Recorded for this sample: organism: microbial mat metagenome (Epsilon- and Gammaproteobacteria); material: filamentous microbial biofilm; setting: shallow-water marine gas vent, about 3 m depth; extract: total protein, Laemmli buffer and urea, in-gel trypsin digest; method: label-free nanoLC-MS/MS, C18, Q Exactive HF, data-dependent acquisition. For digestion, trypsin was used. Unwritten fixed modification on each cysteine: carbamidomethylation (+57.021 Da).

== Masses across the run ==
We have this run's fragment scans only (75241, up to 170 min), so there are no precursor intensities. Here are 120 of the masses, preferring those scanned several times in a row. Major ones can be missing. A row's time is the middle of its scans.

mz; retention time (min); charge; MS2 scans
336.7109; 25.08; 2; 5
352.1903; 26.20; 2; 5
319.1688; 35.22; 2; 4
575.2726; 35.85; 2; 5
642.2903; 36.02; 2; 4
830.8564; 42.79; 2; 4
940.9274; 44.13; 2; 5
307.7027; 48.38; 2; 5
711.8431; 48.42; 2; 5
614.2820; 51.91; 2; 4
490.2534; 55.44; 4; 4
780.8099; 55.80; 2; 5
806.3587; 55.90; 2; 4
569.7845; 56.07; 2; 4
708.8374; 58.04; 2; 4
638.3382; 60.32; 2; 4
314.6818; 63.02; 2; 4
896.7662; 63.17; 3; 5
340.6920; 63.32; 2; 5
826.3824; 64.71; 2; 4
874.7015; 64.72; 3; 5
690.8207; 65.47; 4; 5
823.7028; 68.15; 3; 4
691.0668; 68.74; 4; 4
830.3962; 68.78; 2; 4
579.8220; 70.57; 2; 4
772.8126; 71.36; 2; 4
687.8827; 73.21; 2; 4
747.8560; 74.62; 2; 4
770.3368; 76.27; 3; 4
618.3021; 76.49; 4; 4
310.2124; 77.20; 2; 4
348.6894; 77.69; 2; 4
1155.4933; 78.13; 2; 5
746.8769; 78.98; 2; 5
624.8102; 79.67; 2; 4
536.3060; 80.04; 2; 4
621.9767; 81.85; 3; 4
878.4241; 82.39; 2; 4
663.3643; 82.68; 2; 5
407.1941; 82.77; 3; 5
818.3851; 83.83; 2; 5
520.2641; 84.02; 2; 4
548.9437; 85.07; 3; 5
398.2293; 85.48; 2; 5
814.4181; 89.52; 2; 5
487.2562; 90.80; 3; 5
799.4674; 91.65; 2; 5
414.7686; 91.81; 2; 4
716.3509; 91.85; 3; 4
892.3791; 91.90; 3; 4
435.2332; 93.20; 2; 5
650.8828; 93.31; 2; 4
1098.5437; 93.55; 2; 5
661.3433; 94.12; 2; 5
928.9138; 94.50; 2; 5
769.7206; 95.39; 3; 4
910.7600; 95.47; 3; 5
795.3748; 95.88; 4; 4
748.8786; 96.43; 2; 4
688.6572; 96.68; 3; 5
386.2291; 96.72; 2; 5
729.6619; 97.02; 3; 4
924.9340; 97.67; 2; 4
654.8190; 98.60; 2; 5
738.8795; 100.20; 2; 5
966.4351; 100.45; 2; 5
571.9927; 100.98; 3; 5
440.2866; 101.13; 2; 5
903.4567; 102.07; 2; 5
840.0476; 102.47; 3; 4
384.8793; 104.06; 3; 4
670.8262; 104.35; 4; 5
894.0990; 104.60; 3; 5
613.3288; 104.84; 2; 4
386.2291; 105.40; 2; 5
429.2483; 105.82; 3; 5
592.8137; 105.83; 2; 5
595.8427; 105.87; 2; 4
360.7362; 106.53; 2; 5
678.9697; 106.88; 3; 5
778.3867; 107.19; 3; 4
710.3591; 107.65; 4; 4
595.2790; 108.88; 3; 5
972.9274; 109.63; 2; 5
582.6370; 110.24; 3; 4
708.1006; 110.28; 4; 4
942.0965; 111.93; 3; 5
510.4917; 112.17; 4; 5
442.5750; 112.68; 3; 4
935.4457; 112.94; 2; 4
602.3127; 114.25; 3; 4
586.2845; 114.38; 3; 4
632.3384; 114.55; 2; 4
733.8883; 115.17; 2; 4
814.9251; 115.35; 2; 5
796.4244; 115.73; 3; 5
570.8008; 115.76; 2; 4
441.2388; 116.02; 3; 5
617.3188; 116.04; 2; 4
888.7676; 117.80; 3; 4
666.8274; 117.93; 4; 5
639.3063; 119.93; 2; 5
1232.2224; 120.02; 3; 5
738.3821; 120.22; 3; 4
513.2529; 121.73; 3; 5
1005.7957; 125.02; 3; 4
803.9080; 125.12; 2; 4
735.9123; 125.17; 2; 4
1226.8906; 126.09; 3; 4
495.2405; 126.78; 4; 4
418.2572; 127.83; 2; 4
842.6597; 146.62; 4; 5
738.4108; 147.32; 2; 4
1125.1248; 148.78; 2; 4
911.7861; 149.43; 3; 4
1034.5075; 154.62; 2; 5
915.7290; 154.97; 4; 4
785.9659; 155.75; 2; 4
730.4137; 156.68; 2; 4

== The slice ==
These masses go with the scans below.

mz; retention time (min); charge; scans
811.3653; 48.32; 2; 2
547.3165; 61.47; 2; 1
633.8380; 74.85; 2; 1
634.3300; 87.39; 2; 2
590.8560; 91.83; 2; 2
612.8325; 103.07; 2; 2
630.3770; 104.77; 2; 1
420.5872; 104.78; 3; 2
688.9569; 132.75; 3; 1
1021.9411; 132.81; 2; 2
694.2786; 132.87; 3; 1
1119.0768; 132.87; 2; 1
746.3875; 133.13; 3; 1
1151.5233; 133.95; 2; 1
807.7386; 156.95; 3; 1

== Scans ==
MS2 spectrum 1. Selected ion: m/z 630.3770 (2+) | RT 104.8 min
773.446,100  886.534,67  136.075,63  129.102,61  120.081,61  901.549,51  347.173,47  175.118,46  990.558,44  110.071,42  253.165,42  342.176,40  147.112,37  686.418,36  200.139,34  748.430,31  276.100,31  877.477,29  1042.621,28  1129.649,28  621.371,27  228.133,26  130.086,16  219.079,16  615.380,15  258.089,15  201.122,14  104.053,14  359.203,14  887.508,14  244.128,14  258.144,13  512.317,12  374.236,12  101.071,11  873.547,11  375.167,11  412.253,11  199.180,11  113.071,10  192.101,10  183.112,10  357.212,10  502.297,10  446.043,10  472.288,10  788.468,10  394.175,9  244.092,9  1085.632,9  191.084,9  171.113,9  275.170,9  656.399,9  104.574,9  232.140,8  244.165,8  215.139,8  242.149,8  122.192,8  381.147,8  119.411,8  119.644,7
Peptide call: IRLEYIIPSR
Conf.: 99%
Next best: none found
Fragment assignments:
  136.08 Imm-Y
  901.55 b7
  175.12 y1
  990.56 y8
  253.17 b2-17
  342.18 y3-17
  748.43 y6
  877.48 y7
  621.37 p-18^2
  359.20 y3
  512.32 b4
  472.29 y4
  788.47 b6
  1085.63 b9

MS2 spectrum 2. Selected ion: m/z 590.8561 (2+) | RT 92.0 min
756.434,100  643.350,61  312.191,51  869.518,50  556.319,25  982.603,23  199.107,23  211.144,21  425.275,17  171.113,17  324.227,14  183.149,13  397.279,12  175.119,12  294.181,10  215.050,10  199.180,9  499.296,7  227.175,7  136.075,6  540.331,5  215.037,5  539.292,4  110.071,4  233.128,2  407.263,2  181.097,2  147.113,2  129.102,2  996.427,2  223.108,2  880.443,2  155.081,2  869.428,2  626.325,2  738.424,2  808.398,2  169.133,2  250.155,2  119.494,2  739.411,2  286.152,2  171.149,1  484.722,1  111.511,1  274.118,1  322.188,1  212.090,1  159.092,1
Peptide call: TPLIISGPVQR
Conf.: 99%
Next best: none found
Fragment assignments:
  756.43 y7
  643.35 y6
  312.19 b3
  869.52 y8
  556.32 y5
  982.60 y9
  199.11 b2
  211.14 internal PL
  425.28 b4
  171.11 a2
  324.23 internal PLI
  183.15 internal PL-28
  397.28 a4
  175.12 y1
  294.18 b3-18
  199.18 internal LI-28
  499.30 y4
  227.18 internal LI
  540.33 y10^2
  539.29 y5-17
  407.26 b4-18
  181.10 b2-18
  155.08 internal GP
  626.33 y6-17
  738.42 y7-18
  739.41 y7-17
  286.15 y2-17

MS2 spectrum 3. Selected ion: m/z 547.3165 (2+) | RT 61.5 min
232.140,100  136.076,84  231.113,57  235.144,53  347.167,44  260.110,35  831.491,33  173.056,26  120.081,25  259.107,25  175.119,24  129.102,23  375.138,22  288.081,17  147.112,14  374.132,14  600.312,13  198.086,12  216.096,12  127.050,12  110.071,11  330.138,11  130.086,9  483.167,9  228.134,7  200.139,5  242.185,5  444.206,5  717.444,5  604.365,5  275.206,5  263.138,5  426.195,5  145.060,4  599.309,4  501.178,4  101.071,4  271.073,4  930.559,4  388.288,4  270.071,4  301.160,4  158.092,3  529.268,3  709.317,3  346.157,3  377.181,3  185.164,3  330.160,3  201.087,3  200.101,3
Peptide call: YVNLSELKK
Conf.: 99%
Next best: none found
Fragment assignments:
  136.08 Imm-Y
  235.14 a2
  831.49 y7
  129.10 y1-18
  147.11 y1
  130.09 y1-17
  444.21 internal NLSE
  717.44 y6
  604.37 y5
  275.21 y2
  263.14 b2
  930.56 y8
  388.29 y3
  377.18 b3

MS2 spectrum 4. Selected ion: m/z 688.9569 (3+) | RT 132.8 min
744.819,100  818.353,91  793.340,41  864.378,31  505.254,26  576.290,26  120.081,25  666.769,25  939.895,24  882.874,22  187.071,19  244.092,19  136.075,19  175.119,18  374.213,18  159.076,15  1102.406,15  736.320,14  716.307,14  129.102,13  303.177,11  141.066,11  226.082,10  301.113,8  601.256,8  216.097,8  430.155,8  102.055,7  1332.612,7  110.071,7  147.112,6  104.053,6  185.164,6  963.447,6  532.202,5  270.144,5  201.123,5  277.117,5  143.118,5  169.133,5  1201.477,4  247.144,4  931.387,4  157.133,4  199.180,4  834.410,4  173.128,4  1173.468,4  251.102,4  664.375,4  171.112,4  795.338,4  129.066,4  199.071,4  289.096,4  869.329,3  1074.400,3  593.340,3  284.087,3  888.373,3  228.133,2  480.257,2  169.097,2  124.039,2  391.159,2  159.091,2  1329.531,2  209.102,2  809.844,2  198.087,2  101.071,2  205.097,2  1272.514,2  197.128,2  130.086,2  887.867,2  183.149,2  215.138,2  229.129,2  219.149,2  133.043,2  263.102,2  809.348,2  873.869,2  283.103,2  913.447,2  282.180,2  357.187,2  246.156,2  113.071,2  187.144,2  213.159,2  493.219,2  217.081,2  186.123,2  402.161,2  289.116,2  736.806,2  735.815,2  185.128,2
Peptide call: GENEFGVMSEVAGCAMAGAR with a sodium ion in place of a proton (+21.982 Da); the site is not settled
Conf.: 90%
Next best: none found
Fragment assignments:
  744.82 y15^2
  818.35 y16^2
  793.34 y8
  864.38 y9
  505.25 y5
  576.29 y6
  120.08 Imm-F
  666.77 y13^2
  939.90 y18^2
  882.87 y17^2
  187.07 b2
  244.09 internal EN
  175.12 y1
  374.21 y4
  159.08 a2
  1102.41 b10
  736.32 y7
  716.31 y14^2
  303.18 y3
  226.08 internal EN-18
  301.11 b3
  601.26 y12^2
  216.10 internal EN-28
  430.16 b4
  102.06 Imm-E
  104.05 Imm-M
  963.45 y10
  277.12 internal EF
  143.12 internal VA-28
  1201.48 b11
  931.39 y18-17^2
  251.10 internal E[Cation:Na]V
  171.11 internal VA
  129.07 internal AG
  289.10 internal AGC
  284.09 b3-17
  228.13 internal VAG
  391.16 internal NEF
  1329.53 b13
  809.84 y16-17^2
  101.07 internal AG-28
  205.10 internal FG
  1272.51 b12
  229.13 y2-17
  133.04 Imm-C(cam)
  809.35 y16-18^2
  873.87 y17-18^2
  283.10 b3-18
  357.19 y4-17
  246.16 y2
  402.16 a4
  735.82 y15-18^2

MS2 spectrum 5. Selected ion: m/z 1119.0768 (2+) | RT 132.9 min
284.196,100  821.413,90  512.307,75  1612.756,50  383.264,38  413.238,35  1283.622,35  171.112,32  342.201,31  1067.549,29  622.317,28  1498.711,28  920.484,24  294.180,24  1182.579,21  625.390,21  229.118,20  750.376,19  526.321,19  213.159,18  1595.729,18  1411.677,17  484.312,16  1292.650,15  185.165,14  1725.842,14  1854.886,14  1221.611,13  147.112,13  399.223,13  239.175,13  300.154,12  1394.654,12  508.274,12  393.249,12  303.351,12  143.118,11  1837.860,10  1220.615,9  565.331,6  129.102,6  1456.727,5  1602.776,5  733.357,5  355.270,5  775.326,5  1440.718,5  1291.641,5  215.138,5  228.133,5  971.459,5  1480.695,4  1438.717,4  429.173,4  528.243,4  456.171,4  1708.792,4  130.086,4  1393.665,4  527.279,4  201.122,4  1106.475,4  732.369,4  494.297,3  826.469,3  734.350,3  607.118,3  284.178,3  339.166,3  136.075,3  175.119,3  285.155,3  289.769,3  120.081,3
Peptide call: AVIVEINSQTDFVAQNDVFK
Conf.: 99%
Next best: none found
Fragment assignments:
  284.20 b3
  821.41 y7
  512.31 b5
  1612.76 y14
  383.26 b4
  1283.62 y11
  171.11 b2
  342.20 internal IVE
  1067.55 y9
  622.32 y5
  1498.71 y13
  920.48 y8
  294.18 y2
  1182.58 y10
  625.39 b6
  229.12 internal VE
  750.38 y6
  213.16 internal VI
  1595.73 y14-17
  1411.68 y12
  484.31 a5
  185.17 internal VI-28
  1725.84 y15
  1854.89 y16
  147.11 y1
  1394.65 y12-17
  508.27 y4
  393.25 y3
  143.12 a2
  1837.86 y16-17
  129.10 y1-18
  355.27 a4
  228.13 internal IN
  1480.70 y13-18
  429.17 internal AQND
  130.09 y1-17
  1393.67 y12-18
  201.12 internal VE-28
  732.37 y6-18
  494.30 b5-18
  826.47 b8
  120.08 Imm-F

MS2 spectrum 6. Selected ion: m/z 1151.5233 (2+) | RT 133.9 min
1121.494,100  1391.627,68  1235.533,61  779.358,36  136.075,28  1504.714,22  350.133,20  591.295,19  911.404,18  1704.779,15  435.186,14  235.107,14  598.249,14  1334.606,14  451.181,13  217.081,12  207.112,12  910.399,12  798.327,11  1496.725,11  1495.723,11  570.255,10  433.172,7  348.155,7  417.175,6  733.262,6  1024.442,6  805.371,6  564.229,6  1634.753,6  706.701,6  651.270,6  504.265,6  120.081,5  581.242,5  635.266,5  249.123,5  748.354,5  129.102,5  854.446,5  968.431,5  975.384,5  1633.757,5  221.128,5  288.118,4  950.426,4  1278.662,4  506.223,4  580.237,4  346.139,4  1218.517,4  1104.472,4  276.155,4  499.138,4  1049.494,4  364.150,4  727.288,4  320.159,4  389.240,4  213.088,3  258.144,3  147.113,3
Peptide call: YADTFT[Formyl]ALGVNPNMGMSDLEK
Conf.: 90%
Next best: none found
Fragment assignments:
  1121.49 y10
  1391.63 y13
  1235.53 y11
  779.36 y7
  136.08 Imm-Y
  1504.71 y14
  350.13 b3
  591.30 y5
  911.40 b8
  1704.78 y16
  435.19 internal ADTF
  235.11 b2
  598.25 b5
  1334.61 y12
  451.18 b4
  217.08 internal DT
  207.11 a2
  910.40 y8
  798.33 b7
  570.26 a5
  433.17 b4-18
  348.16 internal FT[Formyl]A
  1024.44 y9
  504.27 y4
  120.08 Imm-F
  249.12 internal TF
  129.10 y1-18
  968.43 b9
  221.13 internal TF-28
  288.12 internal ADT
  950.43 b9-18
  580.24 b5-18
  346.14 internal DTF-18
  1218.52 y11-17
  1104.47 y10-17
  276.16 y2
  1049.49 b10-18
  364.15 internal DTF
  727.29 b6
  389.24 y3
  258.14 y2-18
  147.11 y1

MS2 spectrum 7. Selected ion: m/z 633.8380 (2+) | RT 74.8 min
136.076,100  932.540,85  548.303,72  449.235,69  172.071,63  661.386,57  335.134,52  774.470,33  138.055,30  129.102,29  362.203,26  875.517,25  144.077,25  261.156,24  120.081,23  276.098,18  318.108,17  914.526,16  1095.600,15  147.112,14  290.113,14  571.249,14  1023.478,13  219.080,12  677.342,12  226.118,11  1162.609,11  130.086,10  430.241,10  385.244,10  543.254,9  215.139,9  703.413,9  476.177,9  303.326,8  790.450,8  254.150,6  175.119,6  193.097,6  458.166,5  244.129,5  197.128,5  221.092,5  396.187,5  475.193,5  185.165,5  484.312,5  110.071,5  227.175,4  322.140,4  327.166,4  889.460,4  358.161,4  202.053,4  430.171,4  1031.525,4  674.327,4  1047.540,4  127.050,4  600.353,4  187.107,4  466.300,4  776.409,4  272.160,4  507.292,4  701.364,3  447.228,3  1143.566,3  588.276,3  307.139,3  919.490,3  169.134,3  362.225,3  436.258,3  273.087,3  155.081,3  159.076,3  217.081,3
Peptide call: NGYGTLIVSTNK
Conf.: 99%
Next best: none found
Fragment assignments:
  136.08 Imm-Y
  932.54 y9
  548.30 y5
  449.24 y4
  172.07 b2
  661.39 y6
  335.13 b3
  774.47 y7
  129.10 y1-18
  362.20 y3
  875.52 y8
  144.08 a2
  261.16 y2
  318.11 b3-17
  914.53 y9-18
  1095.60 y10
  147.11 y1
  130.09 y1-17
  385.24 internal GTLI
  215.14 internal TL
  476.18 b5-17
  254.15 internal GTL-18
  193.10 internal GY-28
  244.13 y2-17
  197.13 internal TL-18
  221.09 internal GY
  475.19 b5-18
  227.18 internal LI
  322.14 internal YGT
  187.11 internal VS
  272.16 internal GTL
  701.36 b7-18
  588.28 b6-18
  307.14 a3
  159.08 internal GT

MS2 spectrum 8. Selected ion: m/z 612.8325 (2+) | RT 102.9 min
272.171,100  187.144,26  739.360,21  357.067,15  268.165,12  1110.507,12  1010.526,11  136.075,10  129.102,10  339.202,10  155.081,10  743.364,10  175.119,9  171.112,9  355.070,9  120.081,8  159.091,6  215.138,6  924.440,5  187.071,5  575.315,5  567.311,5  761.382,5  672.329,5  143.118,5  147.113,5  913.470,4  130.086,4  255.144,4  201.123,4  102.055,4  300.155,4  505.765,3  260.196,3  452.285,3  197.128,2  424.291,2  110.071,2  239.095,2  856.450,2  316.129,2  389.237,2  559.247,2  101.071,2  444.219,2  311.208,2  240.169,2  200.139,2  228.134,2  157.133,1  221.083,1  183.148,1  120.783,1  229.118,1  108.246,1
Peptide call: TLPGLALDGDPR
Conf.: 99%
Next best: none found
Fragment assignments:
  272.17 y2
  187.14 a2
  268.17 internal LPG
  1010.53 y10
  339.20 internal PGLA
  155.08 internal PG
  743.36 y7
  175.12 y1
  171.11 internal GL
  215.14 b2
  567.31 internal PGLALD
  672.33 y6
  143.12 internal GL-28
  913.47 y9
  255.14 y2-17
  201.12 internal LD-28
  300.16 internal ALD
  505.77 y10^2
  452.29 internal PGLAL
  197.13 b2-18
  856.45 y8
  559.25 y5
  444.22 y4
  229.12 internal LD

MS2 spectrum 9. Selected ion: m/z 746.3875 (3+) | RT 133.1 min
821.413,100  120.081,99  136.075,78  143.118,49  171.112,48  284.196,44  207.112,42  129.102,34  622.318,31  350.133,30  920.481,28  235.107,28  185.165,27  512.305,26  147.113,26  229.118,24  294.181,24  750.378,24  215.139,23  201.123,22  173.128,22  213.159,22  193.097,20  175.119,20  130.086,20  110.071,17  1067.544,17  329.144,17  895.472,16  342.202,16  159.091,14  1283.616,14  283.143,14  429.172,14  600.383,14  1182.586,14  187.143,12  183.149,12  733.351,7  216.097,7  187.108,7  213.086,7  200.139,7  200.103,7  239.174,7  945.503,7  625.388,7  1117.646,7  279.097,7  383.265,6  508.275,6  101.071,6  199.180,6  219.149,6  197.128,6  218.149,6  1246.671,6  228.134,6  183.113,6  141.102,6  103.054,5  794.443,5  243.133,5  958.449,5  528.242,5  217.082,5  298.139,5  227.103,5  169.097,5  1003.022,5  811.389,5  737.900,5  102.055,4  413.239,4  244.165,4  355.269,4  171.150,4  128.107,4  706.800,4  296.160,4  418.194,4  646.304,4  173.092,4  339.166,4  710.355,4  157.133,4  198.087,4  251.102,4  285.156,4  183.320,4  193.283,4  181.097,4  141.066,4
The same neutral mass as scan 5, at another charge and at about the same time. Recurring here: scan 5's y4, y5, y6, y7, y8, y9, y10 and y11.
Peptide call: AVIVEINSQTDFVAQNDVFK
Conf.: 99%
Next best: none found
Fragment assignments:
  821.41 y7
  120.08 Imm-F
  143.12 a2
  171.11 b2
  284.20 b3
  129.10 y1-18
  622.32 y5
  920.48 y8
  185.17 internal VI-28
  512.31 b5
  147.11 y1
  229.12 internal VE
  294.18 y2
  750.38 y6
  215.14 internal EI-28
  201.12 internal VE-28
  213.16 internal VI
  130.09 y1-17
  1067.54 y9
  329.14 internal NDV
  342.20 internal IVE
  1283.62 y11
  429.17 internal AQND
  1182.59 y10
  733.35 y6-17
  216.10 internal SQ
  200.14 internal IN-28
  200.10 internal AQ
  625.39 b6
  383.27 b4
  508.28 y4
  101.07 Imm-Q
  197.13 y3^2
  228.13 internal IN
  243.13 internal EI
  217.08 internal TD
  102.06 Imm-E
  355.27 a4
  198.09 internal SQ-18

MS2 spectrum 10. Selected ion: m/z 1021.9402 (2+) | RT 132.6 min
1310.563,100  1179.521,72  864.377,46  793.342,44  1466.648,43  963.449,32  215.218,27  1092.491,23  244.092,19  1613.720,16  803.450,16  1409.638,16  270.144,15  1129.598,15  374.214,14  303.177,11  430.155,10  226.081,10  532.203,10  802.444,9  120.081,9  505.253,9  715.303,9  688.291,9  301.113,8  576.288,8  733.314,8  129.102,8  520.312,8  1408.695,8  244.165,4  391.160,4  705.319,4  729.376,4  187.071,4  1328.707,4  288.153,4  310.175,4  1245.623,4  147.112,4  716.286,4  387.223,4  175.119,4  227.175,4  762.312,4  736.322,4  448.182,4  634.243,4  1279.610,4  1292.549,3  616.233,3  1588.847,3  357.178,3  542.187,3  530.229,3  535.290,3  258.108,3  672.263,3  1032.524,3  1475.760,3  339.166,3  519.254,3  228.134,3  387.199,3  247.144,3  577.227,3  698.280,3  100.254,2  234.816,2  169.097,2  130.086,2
Against scan 4, this peptide measures about 21.98 Da lighter. Recurring here: that scan's y3, y4, y5, y6, y7, y8, y9 and y10. Moved by the same mass, divided by the ion's charge: scan 4's y14^2 to 705.32.
Peptide call: GENEFGVMSEVAGCAMAGAR
Conf.: 99%
Next best: none found
Fragment assignments:
  1310.56 y13
  864.38 y9
  793.34 y8
  1466.65 y15
  963.45 y10
  1092.49 y11
  244.09 internal EN
  1613.72 y16
  1409.64 y14
  374.21 y4
  303.18 y3
  430.16 b4
  226.08 internal EN-18
  120.08 Imm-F
  505.25 y5
  715.30 b7-18
  301.11 b3
  576.29 y6
  733.31 b7
  391.16 internal NEF
  705.32 y14^2
  187.07 b2
  716.29 b7-17
  175.12 y1
  736.32 y7
  448.18 internal NEFG
  634.24 b6
  1292.55 y13-18
  616.23 b6-18
  357.18 internal EVAG
  228.13 internal VAG
  577.23 b5

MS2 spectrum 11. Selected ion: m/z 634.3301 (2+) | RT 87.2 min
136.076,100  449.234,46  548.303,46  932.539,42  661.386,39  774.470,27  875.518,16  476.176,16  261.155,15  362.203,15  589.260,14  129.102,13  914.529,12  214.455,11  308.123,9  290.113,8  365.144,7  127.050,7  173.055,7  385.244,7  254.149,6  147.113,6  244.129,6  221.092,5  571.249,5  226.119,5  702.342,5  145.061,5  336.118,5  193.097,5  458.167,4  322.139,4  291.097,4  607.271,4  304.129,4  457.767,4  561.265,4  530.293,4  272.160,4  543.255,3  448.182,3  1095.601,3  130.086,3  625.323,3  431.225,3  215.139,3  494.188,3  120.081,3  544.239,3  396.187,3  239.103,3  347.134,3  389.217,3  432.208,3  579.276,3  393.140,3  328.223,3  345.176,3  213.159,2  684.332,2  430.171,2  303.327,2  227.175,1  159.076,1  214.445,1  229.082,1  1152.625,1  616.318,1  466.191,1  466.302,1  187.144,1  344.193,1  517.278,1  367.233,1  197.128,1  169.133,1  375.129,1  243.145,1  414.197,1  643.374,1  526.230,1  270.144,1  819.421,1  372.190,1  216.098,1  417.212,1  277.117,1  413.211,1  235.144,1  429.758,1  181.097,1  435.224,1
Against scan 7, this peptide measures about 0.98 Da heavier. The peaks in common include that scan's y3, y4, y5, y6, y7, y8, y9 and y10. Shifted by that mass: scan 7's b2 to 173.06, b3 to 336.12.
Peptide call: N[Deamidated]GYGTLIVSTNK
Conf.: 99%
Next best: none found
Fragment assignments:
  136.08 Imm-Y
  449.23 y4
  548.30 y5
  932.54 y9
  661.39 y6
  774.47 y7
  875.52 y8
  476.18 b5-18
  261.16 y2
  362.20 y3
  589.26 b6-18
  129.10 y1-18
  914.53 y9-18
  308.12 a3
  365.14 a4
  173.06 b2
  385.24 internal GTLI
  254.15 internal GTL-18
  147.11 y1
  244.13 y2-17
  221.09 internal GY
  702.34 b7-18
  145.06 a2
  336.12 b3
  193.10 internal GY-28
  322.14 internal YGT
  607.27 b6
  304.13 internal YGT-18
  457.77 y9-18^2
  530.29 y5-18
  272.16 internal GTL
  1095.60 y10
  130.09 y1-17
  625.32 p-18^2
  431.23 y4-18
  215.14 internal TL
  494.19 b5
  432.21 y4-17
  579.28 a6
  393.14 b4
  328.22 internal TLI
  345.18 y3-17
  213.16 internal IV
  227.18 internal LI
  159.08 internal GT
  1152.63 y11
  466.19 a5
  187.14 internal TL-28
  344.19 y3-18
  197.13 internal TL-18
  375.13 b4-18
  243.15 y2-18
  643.37 y6-18
  819.42 b8
  216.10 internal TN
  435.22 internal YGTL

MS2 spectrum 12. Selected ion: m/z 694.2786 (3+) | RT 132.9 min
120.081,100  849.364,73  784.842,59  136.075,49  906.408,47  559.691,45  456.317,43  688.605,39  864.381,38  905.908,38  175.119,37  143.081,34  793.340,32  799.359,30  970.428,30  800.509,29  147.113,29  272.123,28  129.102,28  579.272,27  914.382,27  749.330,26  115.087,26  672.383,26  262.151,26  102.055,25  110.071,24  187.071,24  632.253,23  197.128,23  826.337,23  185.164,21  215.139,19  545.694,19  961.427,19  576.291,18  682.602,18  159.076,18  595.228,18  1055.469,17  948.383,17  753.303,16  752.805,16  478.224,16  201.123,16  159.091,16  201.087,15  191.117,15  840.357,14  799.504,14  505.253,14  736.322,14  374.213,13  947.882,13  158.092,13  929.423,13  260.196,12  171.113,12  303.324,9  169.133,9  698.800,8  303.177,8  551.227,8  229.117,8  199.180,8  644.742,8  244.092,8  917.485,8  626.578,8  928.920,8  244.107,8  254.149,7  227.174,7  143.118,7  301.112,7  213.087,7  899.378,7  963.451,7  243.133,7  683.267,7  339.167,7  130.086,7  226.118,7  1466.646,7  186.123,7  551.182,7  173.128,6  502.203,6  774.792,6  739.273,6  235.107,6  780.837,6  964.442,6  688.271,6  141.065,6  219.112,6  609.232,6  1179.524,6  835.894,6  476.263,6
Compared with scan 10, the neutral mass is about 37.95 Da heavier. Recurring here: that scan's y3, y4, y5, y6, y7, y8, y9 and y10.
Peptide call: GENEFGVMSEVAGCAMAGAR + a calcium ion in place of two protons (+37.947 Da) (site open)
Conf.: 90%
Next best: none found
Fragment assignments:
  120.08 Imm-F
  688.61 p-17^3
  864.38 y9
  175.12 y1
  793.34 y8
  102.06 Imm-E
  187.07 b2
  632.25 y18^3
  826.34 y16^2
  576.29 y6
  159.08 a2
  948.38 y18^2 iso1
  753.30 y15^2 iso1
  752.81 y15^2
  505.25 y5
  736.32 y7
  374.21 y4
  947.88 y18^2
  158.09 y1-17
  303.18 y3
  301.11 b3
  963.45 y10
  688.27 p-18^3
  609.23 y12^2

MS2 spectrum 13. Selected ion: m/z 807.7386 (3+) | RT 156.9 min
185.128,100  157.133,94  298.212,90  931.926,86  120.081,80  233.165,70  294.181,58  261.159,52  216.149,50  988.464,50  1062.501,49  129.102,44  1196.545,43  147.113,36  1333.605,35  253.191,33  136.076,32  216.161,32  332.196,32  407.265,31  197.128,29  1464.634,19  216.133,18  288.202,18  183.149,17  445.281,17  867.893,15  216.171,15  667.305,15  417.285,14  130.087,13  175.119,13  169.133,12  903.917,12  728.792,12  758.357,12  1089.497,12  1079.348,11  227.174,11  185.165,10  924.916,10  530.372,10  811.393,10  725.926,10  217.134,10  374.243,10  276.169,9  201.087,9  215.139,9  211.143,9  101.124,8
Peptide call: ALLFLGAGNVMHAMDDELDIFK with an M+1 precursor
Conf.: 99%
Next best: none found
Fragment assignments:
  185.13 b2
  157.13 a2
  298.21 b3
  931.93 y17^2
  120.08 Imm-F
  233.17 internal LF-28
  294.18 y2
  261.16 internal LF
  988.46 y18^2
  129.10 y1-18
  1196.55 y10
  147.11 y1
  1333.61 y11
  407.27 y3
  1464.63 y12
  445.28 b4
  867.89 y15^2
  667.31 y11^2
  417.29 a4
  130.09 y1-17
  227.17 internal LL
  374.24 internal LLF
  276.17 y2-18

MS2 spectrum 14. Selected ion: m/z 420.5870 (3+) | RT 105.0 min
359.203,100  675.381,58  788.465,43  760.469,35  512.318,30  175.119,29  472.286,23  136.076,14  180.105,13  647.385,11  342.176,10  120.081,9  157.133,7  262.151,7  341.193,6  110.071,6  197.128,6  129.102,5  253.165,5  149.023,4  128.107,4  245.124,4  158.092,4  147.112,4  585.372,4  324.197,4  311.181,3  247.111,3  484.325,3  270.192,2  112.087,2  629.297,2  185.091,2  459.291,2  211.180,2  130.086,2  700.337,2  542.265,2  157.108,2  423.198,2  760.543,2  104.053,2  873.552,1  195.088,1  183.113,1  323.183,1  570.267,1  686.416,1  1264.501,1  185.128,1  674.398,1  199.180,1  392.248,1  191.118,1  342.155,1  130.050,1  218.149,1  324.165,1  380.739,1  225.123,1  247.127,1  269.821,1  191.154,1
Same neutral mass as scan 1, in a different charge state and at about the same time. The peaks in common include scan 1's b4, b6, y1, y3 and y4.
Peptide call: IRLEYIIPSR
Conf.: 99%
Next best: none found
Fragment assignments:
  359.20 y3
  675.38 b5
  788.47 b6
  760.47 a6
  512.32 b4
  175.12 y1
  472.29 y4
  136.08 Imm-Y
  180.11 y3^2
  647.39 a5
  342.18 y3-17
  262.15 y2
  341.19 y3-18
  253.17 b2-17
  245.12 y2-17
  158.09 y1-17
  585.37 y5
  484.33 a4
  270.19 b2
  112.09 Imm-R-17
  185.09 internal PS
  157.11 y1-18

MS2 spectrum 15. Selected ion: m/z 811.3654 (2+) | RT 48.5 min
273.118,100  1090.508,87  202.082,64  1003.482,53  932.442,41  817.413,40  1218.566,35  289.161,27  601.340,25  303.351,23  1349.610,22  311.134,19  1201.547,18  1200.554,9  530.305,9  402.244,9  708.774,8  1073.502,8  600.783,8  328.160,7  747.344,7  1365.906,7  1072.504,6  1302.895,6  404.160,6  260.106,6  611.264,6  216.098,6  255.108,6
Peptide call: SNAMQSADSEAQINR
Conf.: 99%
Next best: none found
Fragment assignments:
  273.12 b3
  1090.51 y10
  202.08 b2
  1003.48 y9
  932.44 y8
  817.41 y7
  1218.57 y11
  289.16 y2
  601.34 y5
  1349.61 y12
  1201.55 y11-17
  1200.55 y11-18
  530.31 y4
  402.24 y3
  1073.50 y10-18 iso1
  600.78 y11-18^2
  1072.50 y10-18
  404.16 b4
  260.11 internal MQ
  216.10 internal QS
  255.11 b3-18

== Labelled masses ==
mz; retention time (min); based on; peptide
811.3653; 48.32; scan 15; SNAMQSADSEAQINR
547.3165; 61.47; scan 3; YVNLSELKK
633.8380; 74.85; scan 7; NGYGTLIVSTNK
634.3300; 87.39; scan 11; N[Deamidated]GYGTLIVSTNK
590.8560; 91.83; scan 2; TPLIISGPVQR
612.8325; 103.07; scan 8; TLPGLALDGDPR
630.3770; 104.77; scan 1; IRLEYIIPSR
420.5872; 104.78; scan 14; IRLEYIIPSR
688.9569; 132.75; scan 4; GENEFGVMSEVAGCAMAGAR + a sodium ion in place of a proton (+21.982 Da) (site open)
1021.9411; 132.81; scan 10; GENEFGVMSEVAGCAMAGAR
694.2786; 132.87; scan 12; GENEFGVMSEVAGCAMAGAR plus a calcium ion in place of two protons (+37.947 Da), site not determined
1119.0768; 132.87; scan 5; AVIVEINSQTDFVAQNDVFK
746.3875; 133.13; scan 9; AVIVEINSQTDFVAQNDVFK
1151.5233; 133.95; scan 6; YADTFT[Formyl]ALGVNPNMGMSDLEK
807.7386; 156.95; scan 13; ALLFLGAGNVMHAMDDELDIFK with an M+1 precursor